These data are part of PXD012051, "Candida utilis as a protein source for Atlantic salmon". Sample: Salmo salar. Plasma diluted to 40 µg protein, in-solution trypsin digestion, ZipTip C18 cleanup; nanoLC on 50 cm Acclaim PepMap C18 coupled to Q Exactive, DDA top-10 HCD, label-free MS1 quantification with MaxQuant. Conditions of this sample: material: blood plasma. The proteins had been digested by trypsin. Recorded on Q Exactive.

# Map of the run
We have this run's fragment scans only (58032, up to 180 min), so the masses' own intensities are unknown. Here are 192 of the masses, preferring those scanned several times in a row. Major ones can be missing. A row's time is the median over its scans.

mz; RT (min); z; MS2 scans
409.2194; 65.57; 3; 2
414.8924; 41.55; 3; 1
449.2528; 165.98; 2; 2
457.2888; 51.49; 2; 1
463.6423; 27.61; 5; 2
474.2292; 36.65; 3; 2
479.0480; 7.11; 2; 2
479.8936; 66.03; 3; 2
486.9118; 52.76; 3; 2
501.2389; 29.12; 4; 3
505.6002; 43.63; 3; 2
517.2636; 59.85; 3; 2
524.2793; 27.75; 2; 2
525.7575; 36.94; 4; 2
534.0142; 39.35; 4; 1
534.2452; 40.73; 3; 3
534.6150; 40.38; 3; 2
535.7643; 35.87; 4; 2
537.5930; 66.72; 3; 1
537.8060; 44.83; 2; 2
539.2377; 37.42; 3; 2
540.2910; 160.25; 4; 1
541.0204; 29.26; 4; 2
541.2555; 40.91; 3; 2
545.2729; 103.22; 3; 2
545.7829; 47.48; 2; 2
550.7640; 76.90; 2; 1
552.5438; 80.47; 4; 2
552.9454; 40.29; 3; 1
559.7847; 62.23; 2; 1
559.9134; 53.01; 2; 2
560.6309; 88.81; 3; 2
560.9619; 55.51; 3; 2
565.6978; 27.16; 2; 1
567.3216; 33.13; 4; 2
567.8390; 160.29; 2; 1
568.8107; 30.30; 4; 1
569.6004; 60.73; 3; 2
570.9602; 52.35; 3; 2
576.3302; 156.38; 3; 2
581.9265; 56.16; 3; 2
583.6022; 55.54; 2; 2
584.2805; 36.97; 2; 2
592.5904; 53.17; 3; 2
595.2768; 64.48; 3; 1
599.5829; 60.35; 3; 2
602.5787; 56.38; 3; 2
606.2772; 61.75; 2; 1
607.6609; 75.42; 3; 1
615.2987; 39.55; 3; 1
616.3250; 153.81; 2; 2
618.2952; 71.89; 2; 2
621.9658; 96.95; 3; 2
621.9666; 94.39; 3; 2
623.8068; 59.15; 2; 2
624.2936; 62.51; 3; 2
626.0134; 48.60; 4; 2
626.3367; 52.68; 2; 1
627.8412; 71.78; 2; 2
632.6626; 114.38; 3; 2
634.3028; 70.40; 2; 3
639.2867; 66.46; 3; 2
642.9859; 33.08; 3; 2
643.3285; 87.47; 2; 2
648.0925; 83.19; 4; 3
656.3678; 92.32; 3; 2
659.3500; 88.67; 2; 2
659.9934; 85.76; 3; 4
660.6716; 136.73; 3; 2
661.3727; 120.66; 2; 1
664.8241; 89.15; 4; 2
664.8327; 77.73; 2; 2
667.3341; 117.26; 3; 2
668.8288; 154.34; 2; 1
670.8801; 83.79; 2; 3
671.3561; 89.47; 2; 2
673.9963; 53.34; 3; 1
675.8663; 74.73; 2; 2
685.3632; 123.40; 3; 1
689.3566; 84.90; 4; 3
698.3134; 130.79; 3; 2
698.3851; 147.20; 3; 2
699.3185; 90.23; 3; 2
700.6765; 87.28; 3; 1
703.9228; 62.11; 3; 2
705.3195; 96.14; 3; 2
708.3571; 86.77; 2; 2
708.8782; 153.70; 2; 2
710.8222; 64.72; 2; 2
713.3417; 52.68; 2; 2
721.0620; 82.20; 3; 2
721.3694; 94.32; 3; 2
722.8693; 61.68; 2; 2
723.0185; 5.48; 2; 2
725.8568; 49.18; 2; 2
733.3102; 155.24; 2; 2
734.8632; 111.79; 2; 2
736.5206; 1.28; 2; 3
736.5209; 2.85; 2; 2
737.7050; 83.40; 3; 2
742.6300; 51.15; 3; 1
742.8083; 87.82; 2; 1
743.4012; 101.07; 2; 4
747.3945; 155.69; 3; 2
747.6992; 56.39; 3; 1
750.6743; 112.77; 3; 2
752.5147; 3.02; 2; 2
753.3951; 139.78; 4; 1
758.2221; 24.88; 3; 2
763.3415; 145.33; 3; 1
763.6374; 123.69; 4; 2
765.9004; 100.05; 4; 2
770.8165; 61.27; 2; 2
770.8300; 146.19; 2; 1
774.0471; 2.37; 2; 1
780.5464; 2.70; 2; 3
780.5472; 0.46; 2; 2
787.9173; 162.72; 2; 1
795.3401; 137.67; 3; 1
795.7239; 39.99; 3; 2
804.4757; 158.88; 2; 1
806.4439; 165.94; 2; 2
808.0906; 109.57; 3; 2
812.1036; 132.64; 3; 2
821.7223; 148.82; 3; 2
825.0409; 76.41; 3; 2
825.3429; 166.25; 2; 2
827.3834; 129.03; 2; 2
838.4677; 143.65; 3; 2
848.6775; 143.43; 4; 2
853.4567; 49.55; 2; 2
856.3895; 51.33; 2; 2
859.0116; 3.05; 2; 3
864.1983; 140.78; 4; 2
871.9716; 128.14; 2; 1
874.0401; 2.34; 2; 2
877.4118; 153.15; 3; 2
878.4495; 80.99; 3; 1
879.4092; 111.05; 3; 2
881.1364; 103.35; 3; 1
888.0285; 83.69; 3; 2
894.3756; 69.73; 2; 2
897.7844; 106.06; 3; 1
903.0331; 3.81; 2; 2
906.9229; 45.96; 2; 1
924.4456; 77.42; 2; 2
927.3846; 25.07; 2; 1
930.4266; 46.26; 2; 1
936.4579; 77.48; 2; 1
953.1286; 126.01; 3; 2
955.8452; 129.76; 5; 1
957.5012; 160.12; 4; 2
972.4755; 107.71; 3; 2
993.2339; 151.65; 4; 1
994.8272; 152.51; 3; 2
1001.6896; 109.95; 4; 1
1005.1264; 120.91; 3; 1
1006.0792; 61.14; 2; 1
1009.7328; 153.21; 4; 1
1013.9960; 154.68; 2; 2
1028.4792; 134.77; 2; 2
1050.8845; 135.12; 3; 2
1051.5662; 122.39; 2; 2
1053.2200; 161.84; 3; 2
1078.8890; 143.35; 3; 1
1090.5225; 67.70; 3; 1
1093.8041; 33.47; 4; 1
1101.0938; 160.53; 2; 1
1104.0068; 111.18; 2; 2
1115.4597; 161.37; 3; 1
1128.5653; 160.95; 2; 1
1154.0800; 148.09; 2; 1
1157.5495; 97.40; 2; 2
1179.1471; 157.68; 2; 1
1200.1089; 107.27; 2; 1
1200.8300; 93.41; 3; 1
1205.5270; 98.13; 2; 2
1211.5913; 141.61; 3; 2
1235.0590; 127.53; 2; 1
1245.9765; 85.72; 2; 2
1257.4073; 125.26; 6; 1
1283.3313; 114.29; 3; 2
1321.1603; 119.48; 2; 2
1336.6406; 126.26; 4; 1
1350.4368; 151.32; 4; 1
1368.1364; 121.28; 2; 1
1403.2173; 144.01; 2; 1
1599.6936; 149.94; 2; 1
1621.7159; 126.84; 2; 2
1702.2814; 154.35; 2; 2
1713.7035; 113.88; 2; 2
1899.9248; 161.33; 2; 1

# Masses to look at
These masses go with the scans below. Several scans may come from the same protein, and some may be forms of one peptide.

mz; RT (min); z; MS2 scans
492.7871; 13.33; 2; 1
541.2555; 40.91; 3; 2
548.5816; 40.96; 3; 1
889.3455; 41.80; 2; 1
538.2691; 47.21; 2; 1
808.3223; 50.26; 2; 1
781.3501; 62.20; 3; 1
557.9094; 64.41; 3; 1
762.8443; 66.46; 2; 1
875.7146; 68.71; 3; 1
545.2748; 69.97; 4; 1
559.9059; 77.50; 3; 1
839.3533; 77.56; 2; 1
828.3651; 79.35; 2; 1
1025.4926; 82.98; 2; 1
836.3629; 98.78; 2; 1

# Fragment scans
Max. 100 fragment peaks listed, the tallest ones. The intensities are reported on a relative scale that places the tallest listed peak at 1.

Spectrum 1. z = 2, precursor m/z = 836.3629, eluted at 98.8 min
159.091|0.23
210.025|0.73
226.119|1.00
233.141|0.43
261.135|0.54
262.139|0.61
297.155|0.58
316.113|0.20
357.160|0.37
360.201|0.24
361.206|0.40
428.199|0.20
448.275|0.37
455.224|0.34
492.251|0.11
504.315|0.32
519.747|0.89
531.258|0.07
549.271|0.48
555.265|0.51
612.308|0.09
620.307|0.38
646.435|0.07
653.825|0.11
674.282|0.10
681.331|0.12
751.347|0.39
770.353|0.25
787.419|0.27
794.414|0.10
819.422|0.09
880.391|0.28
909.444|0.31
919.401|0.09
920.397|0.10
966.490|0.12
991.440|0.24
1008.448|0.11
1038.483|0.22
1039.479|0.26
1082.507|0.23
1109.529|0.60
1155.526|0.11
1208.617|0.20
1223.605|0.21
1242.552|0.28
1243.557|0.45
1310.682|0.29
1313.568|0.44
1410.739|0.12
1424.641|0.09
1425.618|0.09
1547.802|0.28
Rank 1: MPQASFQEM(ox)GGMVDK
Certainty: very strong, 98%
Fragment matches:
262.139	y2+
549.271	y5+
361.206	y3+
357.160	b3+
428.199	b4+
492.251	y4+
1425.618	y13-H2O+
919.401	b8+
531.258	y5-H2O+

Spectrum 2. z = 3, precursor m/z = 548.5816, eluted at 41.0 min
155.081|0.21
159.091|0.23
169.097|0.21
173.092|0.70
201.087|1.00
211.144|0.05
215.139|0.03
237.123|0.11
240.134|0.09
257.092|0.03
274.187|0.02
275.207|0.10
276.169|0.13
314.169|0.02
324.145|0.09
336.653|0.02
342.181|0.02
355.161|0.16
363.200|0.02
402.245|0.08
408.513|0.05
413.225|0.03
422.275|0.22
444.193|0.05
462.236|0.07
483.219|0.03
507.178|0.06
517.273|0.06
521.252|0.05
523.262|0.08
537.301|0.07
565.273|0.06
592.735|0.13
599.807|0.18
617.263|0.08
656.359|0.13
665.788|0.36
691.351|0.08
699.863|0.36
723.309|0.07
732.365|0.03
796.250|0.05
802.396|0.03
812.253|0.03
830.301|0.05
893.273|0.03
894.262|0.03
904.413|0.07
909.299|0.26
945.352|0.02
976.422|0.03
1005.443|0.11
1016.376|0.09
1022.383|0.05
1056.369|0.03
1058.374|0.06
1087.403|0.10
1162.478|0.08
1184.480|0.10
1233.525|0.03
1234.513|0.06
Rank 1: AELPAADQC(cam)EDFKK with a sodium ion in place of a proton (+21.982 Da) (unlocalised)
Certainty: strong, 90%
Fragment matches:
201.087	b2+
173.092	a2+
665.788	y11++
422.275	y3+
355.161	int PAAD
275.207	y2+
240.134	int PAA
617.263	y10++
1162.478	y9+
537.301	y4+
444.193	y11+++
976.422	y7+
483.219	int PAADQ
1233.525	y10+
314.169	b3+

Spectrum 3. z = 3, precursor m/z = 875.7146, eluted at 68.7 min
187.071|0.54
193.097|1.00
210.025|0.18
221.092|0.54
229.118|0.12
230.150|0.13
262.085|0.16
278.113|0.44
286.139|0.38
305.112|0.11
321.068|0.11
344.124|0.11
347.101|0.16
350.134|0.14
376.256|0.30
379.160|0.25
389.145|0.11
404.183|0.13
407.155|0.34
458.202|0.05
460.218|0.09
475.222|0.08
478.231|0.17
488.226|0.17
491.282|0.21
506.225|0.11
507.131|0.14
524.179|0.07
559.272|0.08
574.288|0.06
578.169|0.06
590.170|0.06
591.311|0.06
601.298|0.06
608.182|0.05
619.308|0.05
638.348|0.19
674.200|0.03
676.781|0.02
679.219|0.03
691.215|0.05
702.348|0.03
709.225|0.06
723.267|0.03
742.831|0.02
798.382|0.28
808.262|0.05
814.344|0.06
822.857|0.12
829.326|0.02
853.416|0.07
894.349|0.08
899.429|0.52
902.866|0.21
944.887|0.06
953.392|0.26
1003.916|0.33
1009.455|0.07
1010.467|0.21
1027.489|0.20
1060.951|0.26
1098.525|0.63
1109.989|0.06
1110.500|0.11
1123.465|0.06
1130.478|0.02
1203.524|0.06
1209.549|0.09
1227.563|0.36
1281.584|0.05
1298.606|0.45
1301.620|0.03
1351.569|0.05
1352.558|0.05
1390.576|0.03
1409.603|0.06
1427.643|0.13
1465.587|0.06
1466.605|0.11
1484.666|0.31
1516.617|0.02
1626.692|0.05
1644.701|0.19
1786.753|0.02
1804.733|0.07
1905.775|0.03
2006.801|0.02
Rank 1: GYGEVLTTC(cam)C(cam)GEAEAQTC(cam)FDTKK
Certainty: very strong, 99%
Fragment matches:
193.097	a2+
1098.525	y9+
187.071	int GE
221.092	b2+
899.429	y7+
1298.606	y11+
278.113	b3+
286.139	int GEV
1227.563	y10+
407.155	b4+
1003.916	y17++
1484.666	y13+
376.256	y3+
798.382	y6+
953.392	y16++
379.160	a4+
491.282	y4+
902.866	y15++
1010.467	y8-NH3+
1027.489	y8+
1644.701	y14+
638.348	y5+
478.231	a5+
347.101	int C(cam)GE
262.085	int TC(cam)
350.134	int YGE
507.131	int C(cam)C(cam)GE
230.150	int TK
1427.643	y12+
822.857	y14++
229.118	int EV
321.068	int C(cam)C(cam)
1110.500	y19++ M+1
506.225	b5+
389.145	b4-H2O+
1209.549	y10-H2O+
894.349	y15-NH3++
1804.733	y15+
524.179	int TC(cam)FD
944.887	y16-NH3++
591.311	a6+
601.298	b6-H2O+
814.344	y14-NH3++
1109.989	y19++
1626.692	y14-H2O+
619.308	b6+
1281.584	y11-NH3+
702.348	b7-H2O+
1905.775	y16+
742.831	y13++

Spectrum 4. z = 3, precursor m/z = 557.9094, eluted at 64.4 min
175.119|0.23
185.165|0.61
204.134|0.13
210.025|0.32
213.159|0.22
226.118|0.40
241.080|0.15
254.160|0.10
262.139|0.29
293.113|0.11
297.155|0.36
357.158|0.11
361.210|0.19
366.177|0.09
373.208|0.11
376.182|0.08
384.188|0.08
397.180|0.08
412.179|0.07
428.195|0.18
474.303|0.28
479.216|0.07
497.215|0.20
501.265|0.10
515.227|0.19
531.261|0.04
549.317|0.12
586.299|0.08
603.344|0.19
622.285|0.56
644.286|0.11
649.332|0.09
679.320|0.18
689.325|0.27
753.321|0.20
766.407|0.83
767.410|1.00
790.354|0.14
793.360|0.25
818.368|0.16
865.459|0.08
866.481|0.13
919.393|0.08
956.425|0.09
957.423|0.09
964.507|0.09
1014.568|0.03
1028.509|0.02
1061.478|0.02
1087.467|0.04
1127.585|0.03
Same neutral mass as scan 1, in a different charge state, but 34 min earlier. A modification may sit on another residue here, which would move the fragments between the two sites. Recurring here: that scan's b3+, b4+, b8+, y2+ and y3+.
Rank 1: MPQASFQEMGGM(ox)VDK
Certainty: strong, 95%
Fragment matches:
622.285	y6+
297.155	int PQA
262.139	y2+
689.325	y7-CH4SO+
497.215	b5-H2O+
753.321	y7+
361.210	y3+
515.227	b5+
428.195	b4+
818.368	y8-CH4SO+
790.354	b7+
644.286	b6-H2O+
357.158	b3+
501.265	y5-CH4SO+
384.188	int PQAS
919.393	b8+

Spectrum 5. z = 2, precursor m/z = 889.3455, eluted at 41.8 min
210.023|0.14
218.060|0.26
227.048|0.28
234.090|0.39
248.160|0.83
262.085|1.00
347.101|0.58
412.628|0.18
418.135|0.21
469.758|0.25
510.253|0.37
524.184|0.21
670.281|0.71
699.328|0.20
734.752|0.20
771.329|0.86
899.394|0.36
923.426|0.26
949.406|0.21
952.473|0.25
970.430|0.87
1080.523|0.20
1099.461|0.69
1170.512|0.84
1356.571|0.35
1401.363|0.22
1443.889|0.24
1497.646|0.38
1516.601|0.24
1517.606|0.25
Rank 1: TC(cam)C(cam)GEAEAQTC(cam)FDTK
Certainty: very strong, 99%
Fragment matches:
262.085	b2+
970.430	y8+
771.329	y6+
1170.512	y10+
248.160	y2+
670.281	y5+
1099.461	y9+
347.101	int C(cam)GE
234.090	a2+
510.253	y4+
899.394	y7+
1356.571	y12+
218.060	int C(cam)G
1517.606	y13+ M+1
1516.601	y13+
524.184	int TC(cam)FD
418.135	int C(cam)GEA

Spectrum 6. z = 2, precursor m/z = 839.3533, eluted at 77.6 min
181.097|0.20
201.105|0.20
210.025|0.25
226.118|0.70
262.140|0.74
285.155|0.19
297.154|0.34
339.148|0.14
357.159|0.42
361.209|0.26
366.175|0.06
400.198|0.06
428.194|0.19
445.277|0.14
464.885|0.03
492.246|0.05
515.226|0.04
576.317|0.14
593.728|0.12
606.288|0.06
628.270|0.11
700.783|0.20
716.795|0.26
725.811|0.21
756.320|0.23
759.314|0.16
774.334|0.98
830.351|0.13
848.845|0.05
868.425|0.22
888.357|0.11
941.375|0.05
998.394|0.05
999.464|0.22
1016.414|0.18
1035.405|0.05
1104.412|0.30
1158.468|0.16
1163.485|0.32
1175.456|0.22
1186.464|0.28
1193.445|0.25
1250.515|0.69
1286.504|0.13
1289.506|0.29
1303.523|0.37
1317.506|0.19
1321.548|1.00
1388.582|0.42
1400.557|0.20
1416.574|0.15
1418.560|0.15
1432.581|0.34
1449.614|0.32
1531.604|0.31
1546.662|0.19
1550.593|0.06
Compared with scan 1, this peptide measures about 5.98 Da heavier. Recurring here: that scan's b3+, b4+, y2+, y3+ and y4+.
Rank 1: MPQASFQEMGGMVDK plus a sodium ion in place of a proton (+21.982 Da), site not determined
Certainty: strong, 90%
Fragment matches:
1321.548	y12+
262.140	y2+
226.118	int PQ
1250.515	y11+
357.159	b3+
1388.582	a13+
1303.523	y12-H2O+
1432.581	y13-NH3+
297.154	int PQA
1163.485	y10+
1449.614	y13+
1531.604	b14+
1289.506	a12+
1186.464	b11+
716.795	y13-NH3++
361.209	y3+
201.105	a2+
1317.506	b12+
428.194	b4+
1546.662	y14+
1016.414	y9+
1158.468	a11+
1416.574	b13+
339.148	b3-H2O+
830.351	prec-H2O++
888.357	y8+
400.198	a4+
606.288	y6+
492.246	y4+
941.375	b8+
998.394	y9-H2O+
515.226	b5+

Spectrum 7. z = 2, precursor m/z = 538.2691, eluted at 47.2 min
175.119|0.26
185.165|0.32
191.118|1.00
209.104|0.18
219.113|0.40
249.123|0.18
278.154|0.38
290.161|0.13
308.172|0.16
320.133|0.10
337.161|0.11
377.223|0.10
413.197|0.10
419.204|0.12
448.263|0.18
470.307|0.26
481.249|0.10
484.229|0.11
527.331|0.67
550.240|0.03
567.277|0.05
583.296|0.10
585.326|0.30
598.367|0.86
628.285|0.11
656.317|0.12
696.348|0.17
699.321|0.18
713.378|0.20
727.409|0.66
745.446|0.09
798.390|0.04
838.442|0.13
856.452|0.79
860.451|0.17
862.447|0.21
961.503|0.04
Rank 1: (carb)-ATFQHAVMK
Certainty: strong, 85%
Close rivals: anything else, very weak, 15%
Fragment matches:
278.154	y2+
585.326	y5+
713.378	y6+
448.263	y4+
699.321	b6+
860.451	y7+
696.348	y6-NH3+
308.172	int HAV
628.285	b5+
337.161	int QHA
484.229	int FQHA
413.197	int FQH
481.249	y8++
377.223	y3+
798.390	b7+
961.503	y8+

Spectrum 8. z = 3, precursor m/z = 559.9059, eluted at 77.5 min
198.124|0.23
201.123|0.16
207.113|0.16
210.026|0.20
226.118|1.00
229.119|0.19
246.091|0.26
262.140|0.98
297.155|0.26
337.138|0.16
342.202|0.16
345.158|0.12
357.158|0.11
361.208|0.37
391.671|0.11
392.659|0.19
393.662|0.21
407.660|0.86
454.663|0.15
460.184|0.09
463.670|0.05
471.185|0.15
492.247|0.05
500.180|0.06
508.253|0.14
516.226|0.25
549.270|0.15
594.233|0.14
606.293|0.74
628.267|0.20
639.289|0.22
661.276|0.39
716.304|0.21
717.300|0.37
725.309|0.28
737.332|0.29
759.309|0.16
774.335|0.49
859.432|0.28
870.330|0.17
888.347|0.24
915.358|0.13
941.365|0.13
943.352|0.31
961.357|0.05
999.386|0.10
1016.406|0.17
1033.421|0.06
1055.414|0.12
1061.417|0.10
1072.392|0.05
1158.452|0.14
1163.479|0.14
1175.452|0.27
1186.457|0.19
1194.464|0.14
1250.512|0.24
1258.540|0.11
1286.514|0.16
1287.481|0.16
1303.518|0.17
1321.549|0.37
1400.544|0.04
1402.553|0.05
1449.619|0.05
The same neutral mass as scan 6, in a different charge state and at about the same time. Recurring here: that scan's y4+, y6+, y8+, y9+, y10+, y11+, y12+ and y13+.
Rank 1: MPQASFQEMGGMVDK with a sodium ion in place of a proton (+21.982 Da); the site is not settled
Certainty: strong, 90%
Fragment matches:
262.140	y2+
606.293	y6+
661.276	y12++
361.208	y3+
1321.549	y12+
737.332	y7+
725.309	y13++
297.155	int PQA
246.091	int MGG
516.226	y14+++
888.347	y8+
1250.512	y11+
716.304	y13-H2O++
1186.457	b11+
870.330	y8-H2O+
1303.518	y12-H2O+
1016.406	y9+
549.270	y5+
1163.479	y10+
941.365	b8+
345.158	int GGMV
357.158	b3+
999.386	y9-NH3+
492.247	y4+
1449.619	y13+

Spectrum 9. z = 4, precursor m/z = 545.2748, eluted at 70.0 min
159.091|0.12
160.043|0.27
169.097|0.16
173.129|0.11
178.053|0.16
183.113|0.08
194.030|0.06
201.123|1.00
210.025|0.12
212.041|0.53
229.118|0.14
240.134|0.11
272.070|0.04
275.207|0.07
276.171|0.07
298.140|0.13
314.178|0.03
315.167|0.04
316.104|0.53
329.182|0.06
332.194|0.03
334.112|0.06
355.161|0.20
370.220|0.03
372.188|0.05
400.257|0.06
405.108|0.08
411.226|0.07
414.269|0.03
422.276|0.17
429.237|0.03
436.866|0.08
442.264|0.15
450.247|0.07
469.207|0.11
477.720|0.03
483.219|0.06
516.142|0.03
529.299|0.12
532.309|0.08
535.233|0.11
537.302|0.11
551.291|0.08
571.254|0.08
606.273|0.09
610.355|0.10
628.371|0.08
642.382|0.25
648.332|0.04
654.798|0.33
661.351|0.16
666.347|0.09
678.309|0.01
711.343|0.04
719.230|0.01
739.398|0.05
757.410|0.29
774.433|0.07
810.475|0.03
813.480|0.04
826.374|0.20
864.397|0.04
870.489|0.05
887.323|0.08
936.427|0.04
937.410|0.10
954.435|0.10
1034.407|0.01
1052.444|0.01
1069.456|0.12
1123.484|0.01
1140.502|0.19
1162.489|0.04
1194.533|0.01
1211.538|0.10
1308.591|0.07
Against scan 2, this peptide measures about 534.35 Da heavier. Recurring here: that scan's y2+, y3+ and y4+.
Rank 1: DLSLKAELPAADQC(cam)EDFKK
Certainty: very strong, 99%
Fragment matches:
201.123	a2+
654.798	y11++
757.410	b7+
826.374	y6+
355.161	int PAAD
1140.502	y9+
422.276	y3+
169.097	int PA
442.264	int LKAE
229.118	b2+
298.140	b3-H2O+
1069.456	y8+
469.207	y7-NH3++
537.302	y4+
535.233	y8++
240.134	int PAA
937.410	y7-NH3+
954.435	y7+
610.355	b6-H2O+
1211.538	y10+
606.273	y10++
666.347	y5+
436.866	y11+++
628.371	b6+
405.108	int C(cam)ED
1308.591	y11+
411.226	b4-H2O+
276.171	int FK
275.207	y2+
329.182	int KAE
400.257	int SLKA
483.219	int PAADQ
739.398	b7-H2O+
870.489	b8+
936.427	y7-H2O+
648.332	y5-H2O+
711.343	y12++
429.237	b4+
477.720	y7++
1123.484	y9-NH3+
1052.444	y8-NH3+

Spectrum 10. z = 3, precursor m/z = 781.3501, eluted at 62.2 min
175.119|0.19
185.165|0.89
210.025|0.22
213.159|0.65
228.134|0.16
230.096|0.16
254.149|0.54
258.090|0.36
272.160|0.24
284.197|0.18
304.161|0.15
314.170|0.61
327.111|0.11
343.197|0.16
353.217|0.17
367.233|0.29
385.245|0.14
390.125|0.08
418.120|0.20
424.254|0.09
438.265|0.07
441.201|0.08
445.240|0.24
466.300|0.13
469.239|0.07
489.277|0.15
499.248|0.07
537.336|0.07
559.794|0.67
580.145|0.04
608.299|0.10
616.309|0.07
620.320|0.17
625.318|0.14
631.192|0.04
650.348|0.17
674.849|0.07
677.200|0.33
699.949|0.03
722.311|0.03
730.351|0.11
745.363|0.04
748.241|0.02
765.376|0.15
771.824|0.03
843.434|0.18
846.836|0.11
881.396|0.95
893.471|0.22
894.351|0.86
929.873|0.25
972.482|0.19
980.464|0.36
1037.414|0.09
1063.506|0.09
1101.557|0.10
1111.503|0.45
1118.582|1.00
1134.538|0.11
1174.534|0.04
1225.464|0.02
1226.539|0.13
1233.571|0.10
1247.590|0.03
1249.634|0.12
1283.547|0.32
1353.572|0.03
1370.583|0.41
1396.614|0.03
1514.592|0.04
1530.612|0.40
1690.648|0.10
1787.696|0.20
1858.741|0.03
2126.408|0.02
Rank 1: IVATVAPC(cam)C(cam)SGDMVTC(cam)MK(cam)ER
Certainty: strong, 90%
Fragment matches:
881.396	y6+
185.165	a2+
894.351	y14++
213.159	b2+
254.149	int VAT-H2O
1111.503	y8+
1370.583	y11+
1530.612	y12+
258.090	int PC(cam)
980.464	y7+
677.200	int PC(cam)C(cam)SGD
1283.547	y10+
367.233	b4-H2O+
929.873	y15++
272.160	int VAT
418.120	int PC(cam)C(cam)
1787.696	y14+
175.119	y1+
284.197	b3+
620.320	y4+
343.197	int ATVA
230.096	int PC(cam)-CO
304.161	y2+
489.277	y3+
385.245	b4+
1226.539	y9+
466.300	b5-H2O+
1690.648	y13+
441.201	y6++
537.336	b6-H2O+
1858.741	y15+

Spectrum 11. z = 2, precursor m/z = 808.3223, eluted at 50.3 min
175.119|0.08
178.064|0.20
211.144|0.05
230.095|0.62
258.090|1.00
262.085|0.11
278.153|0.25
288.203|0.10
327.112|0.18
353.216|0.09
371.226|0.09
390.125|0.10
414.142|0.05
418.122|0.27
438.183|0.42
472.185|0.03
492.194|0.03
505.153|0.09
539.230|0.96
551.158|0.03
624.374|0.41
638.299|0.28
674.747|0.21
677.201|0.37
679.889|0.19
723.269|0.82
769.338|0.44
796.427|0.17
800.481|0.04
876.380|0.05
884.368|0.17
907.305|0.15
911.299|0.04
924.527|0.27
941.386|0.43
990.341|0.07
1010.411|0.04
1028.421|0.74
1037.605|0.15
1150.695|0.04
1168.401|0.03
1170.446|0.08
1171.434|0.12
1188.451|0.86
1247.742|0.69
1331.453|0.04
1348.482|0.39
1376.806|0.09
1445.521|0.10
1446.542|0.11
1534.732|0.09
Rank 1: VAPC(cam)C(cam)SGDMVTC(cam)MK
Certainty: very strong, 99%
Fragment matches:
258.090	int PC(cam)
539.230	y4+
1188.451	y10+
723.269	y12++
1028.421	y9+
230.095	int PC(cam)-CO
769.338	y6+
941.386	y8+
438.183	y3+
1348.482	y11+
677.201	int PC(cam)C(cam)SGD
638.299	y5+
418.122	int PC(cam)C(cam)
278.153	y2+
674.747	y11++
884.368	y7+
1171.434	y10-NH3+
262.085	int TC(cam)
1445.521	y12+
505.153	int PC(cam)C(cam)S
1170.446	y10-H2O+
1010.411	y9-H2O+
1331.453	y11-NH3+
492.194	int MVTC(cam)

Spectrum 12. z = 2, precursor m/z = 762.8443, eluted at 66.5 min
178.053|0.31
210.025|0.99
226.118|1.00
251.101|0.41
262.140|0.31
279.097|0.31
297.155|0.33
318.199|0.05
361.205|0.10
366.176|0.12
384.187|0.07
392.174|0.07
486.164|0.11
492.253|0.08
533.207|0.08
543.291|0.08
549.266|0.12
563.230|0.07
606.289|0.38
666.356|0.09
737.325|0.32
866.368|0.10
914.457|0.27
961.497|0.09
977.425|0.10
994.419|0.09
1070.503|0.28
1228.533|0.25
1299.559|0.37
Compared with scan 4, the neutral mass is about 147.03 Da lighter. Shared peaks include that scan's y2+ and y3+. Shifted by that mass: scan 4's y7+ to 606.289 (y6+ here).
Rank 1: PQASFQEMGGMVDK
Certainty: very strong, 99%
Fragment matches:
226.118	b2+
606.289	y6+
1299.559	y12+
297.155	b3+
737.325	y7+
262.140	y2+
1228.533	y11+
549.266	y5+
366.176	b4-H2O+
361.205	y3+
866.368	y8+
994.419	y9+
492.253	y4+
384.187	b4+

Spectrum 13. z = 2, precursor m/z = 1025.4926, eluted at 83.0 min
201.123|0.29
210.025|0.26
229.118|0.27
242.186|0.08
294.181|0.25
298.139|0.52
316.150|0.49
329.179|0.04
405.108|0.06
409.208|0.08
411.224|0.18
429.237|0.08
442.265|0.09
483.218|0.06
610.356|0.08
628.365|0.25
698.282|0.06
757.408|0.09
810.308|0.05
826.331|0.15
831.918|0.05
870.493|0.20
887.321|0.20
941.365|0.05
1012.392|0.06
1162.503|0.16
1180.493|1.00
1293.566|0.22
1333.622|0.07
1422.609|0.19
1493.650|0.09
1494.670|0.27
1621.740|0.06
Against scan 9, the neutral mass is about 128.10 Da lighter. Recurring here: scan 9's b2+, b4+, b6+, b7+ and b8+. Moved by the same mass: scan 9's y3+ to 294.181 (y2+ here), y4+ to 409.208 (y3+ here), y6+ to 698.282 (y5+ here), y7+ to 826.331 (y6+ here), y8+ to 941.365 (y7+ here).
Rank 1: DLSLKAELPAADQC(cam)EDFK
Certainty: very strong, 99%
Fragment matches:
1180.493	y10+
298.139	b3-H2O+
316.150	b3+
201.123	a2+
229.118	b2+
628.365	b6+
294.181	y2+
1293.566	y11+
870.493	b8+
1422.609	y12+
411.224	b4-H2O+
826.331	y6+
442.265	int LKAE
1493.650	y13+
757.408	b7+
610.356	b6-H2O+
409.208	y3+
242.186	int LK
429.237	b4+
698.282	y5+
1012.392	y8+
1621.740	y14+
483.218	int PAADQ
405.108	int C(cam)ED
941.365	y7+
329.179	int KAE

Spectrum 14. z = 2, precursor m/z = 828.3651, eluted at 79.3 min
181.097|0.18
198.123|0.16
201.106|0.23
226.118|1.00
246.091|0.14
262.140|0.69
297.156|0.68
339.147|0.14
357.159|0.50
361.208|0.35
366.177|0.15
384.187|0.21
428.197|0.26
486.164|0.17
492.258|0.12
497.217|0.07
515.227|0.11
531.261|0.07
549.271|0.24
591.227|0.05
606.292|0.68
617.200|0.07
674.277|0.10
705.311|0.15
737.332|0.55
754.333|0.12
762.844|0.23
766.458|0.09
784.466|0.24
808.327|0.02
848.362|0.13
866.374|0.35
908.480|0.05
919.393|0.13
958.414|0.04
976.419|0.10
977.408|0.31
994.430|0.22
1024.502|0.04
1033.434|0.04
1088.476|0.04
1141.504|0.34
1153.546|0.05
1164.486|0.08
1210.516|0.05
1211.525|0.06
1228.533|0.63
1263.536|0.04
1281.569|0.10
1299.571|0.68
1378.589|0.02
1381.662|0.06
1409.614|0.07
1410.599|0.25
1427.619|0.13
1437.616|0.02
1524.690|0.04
Against scan 4, this peptide measures about 15.99 Da lighter. Shared peaks include that scan's b3+, b4+, b5+, b8+, y2+ and y3+. Shifted by that mass: that scan's y6+ to 606.292, y7+ to 737.332.
Rank 1: MPQASFQEMGGMVDK
Certainty: very strong, 99%
Fragment matches:
226.118	int PQ
262.140	y2+
1299.571	y12+
606.292	y6+
297.156	int PQA
1228.533	y11+
737.332	y7+
357.159	b3+
866.374	y8+
361.208	y3+
1141.504	y10+
977.408	y9-NH3+
428.197	b4+
1410.599	y13-NH3+
549.271	y5+
201.106	a2+
762.844	y14++
994.430	y9+
384.187	int PQAS
198.123	int PQ-CO
705.311	y13-H2O++
339.147	b3-H2O+
246.091	int MGG
1427.619	y13+
919.393	b8+
848.362	y8-H2O+
754.333	y14-NH3++
515.227	b5+
976.419	y9-H2O+
1281.569	y12-H2O+
1164.486	b11+
497.217	b5-H2O+
1409.614	y13-H2O+
531.261	y5-H2O+
1211.525	y11-H2O+ M+1
1210.516	y11-H2O+
1524.690	y14+

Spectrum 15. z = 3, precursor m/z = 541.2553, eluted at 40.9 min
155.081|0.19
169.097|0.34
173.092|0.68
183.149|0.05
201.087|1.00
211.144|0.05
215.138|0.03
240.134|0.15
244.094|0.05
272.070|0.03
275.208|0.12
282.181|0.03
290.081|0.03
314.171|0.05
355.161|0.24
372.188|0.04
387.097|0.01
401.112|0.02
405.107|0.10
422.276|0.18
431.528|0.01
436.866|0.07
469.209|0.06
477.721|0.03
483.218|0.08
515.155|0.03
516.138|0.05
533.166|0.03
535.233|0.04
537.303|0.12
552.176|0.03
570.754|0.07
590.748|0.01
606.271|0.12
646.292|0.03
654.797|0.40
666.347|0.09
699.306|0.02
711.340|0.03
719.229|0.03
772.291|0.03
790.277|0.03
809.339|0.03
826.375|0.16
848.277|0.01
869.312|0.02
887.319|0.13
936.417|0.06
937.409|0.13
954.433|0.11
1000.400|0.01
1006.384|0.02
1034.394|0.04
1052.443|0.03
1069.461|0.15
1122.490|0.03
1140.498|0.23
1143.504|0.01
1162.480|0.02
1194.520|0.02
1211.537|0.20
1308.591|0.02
Relative to scan 2, the neutral mass is about 21.98 Da lighter. Shared peaks include scan 2's b2+, b3+, y2+, y3+ and y4+. Shifted by that mass, divided by the ion's charge: that scan's y7+ to 954.433, y9+ to 1140.498, y10+ to 1211.537, y10++ to 606.271, y11++ to 654.797.
Rank 1: AELPAADQC(cam)EDFKK
Certainty: very strong, 99%
Fragment matches:
201.087	b2+
173.092	a2+
654.797	y11++
169.097	int PA
355.161	int PAAD
1140.498	y9+
1211.537	y10+
422.276	y3+
826.375	y6+
1069.461	y8+
240.134	int PAA
937.409	y7-NH3+
606.271	y10++
275.208	y2+
537.303	y4+
954.433	y7+
405.107	int C(cam)ED
666.347	y5+
483.218	int PAADQ
436.866	y11+++
570.754	y9++
469.209	y7-NH3++
936.417	y7-H2O+
211.144	int LP
244.094	int DQ
314.171	b3+
183.149	int LP-CO
535.233	y8++
1122.490	y9-H2O+
272.070	int C(cam)E-H2O
711.340	y12++
290.081	int C(cam)E
282.181	int LPA
1052.443	y8-NH3+
533.166	int DQC(cam)E
552.176	int C(cam)EDF
477.721	y7++
1308.591	y11+
1194.520	y10-NH3+
387.097	int C(cam)ED-H2O

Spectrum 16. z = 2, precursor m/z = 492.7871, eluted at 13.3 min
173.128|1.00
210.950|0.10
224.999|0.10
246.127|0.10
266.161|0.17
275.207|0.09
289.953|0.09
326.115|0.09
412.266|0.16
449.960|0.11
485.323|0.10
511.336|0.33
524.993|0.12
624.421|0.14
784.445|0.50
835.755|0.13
Rank 1: SLC(cam)IVHKK
Certainty: very strong, 99%
Fragment matches:
173.128	a2+
784.445	y6+
511.336	y4+
266.161	int HK
412.266	y3+
624.421	y5+
275.207	y2+

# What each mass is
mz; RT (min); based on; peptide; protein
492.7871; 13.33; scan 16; SLC(cam)IVHKK; alb1 (or a close relative)
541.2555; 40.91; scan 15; AELPAADQC(cam)EDFKK; alb1 (or a close relative)
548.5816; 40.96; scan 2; AELPAADQC(cam)EDFKK with a sodium ion in place of a proton (+21.982 Da) (unlocalised); alb1 (or a close relative)
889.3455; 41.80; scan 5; TC(cam)C(cam)GEAEAQTC(cam)FDTK; alb1 (or a close relative)
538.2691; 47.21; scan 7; (carb)-ATFQHAVMK; alb1
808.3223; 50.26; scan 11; VAPC(cam)C(cam)SGDMVTC(cam)MK; alb1 (or a close relative)
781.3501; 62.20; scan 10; IVATVAPC(cam)C(cam)SGDMVTC(cam)MK(cam)ER; alb1 (or a close relative)
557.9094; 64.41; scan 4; MPQASFQEMGGM(ox)VDK; alb1
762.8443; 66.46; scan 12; PQASFQEMGGMVDK; alb1
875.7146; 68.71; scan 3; GYGEVLTTC(cam)C(cam)GEAEAQTC(cam)FDTKK; alb1 (or a close relative)
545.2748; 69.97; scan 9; DLSLKAELPAADQC(cam)EDFKK; alb1 (or a close relative)
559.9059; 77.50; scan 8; MPQASFQEMGGMVDK plus a sodium ion in place of a proton (+21.982 Da), site not determined; alb1
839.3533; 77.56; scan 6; MPQASFQEMGGMVDK, carrying a sodium ion in place of a proton (+21.982 Da) at an undetermined site; alb1
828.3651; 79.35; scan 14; MPQASFQEMGGMVDK; alb1
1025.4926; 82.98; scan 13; DLSLKAELPAADQC(cam)EDFK; alb1 (or a close relative)
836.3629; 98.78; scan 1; MPQASFQEM(ox)GGMVDK; alb1

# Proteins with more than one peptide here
- Scans 1, 2, 3, 4, 5, 6, 7, 8, 9, 10, 11, 12, 13, 14, 15 and 16: 11 peptides of Albumin 1 (alb1, P21848). These scans cover residues 129-147, 178-209, 216-223 and 241-275 of its 608 residues. 8 of the peptides could also come from a close relative.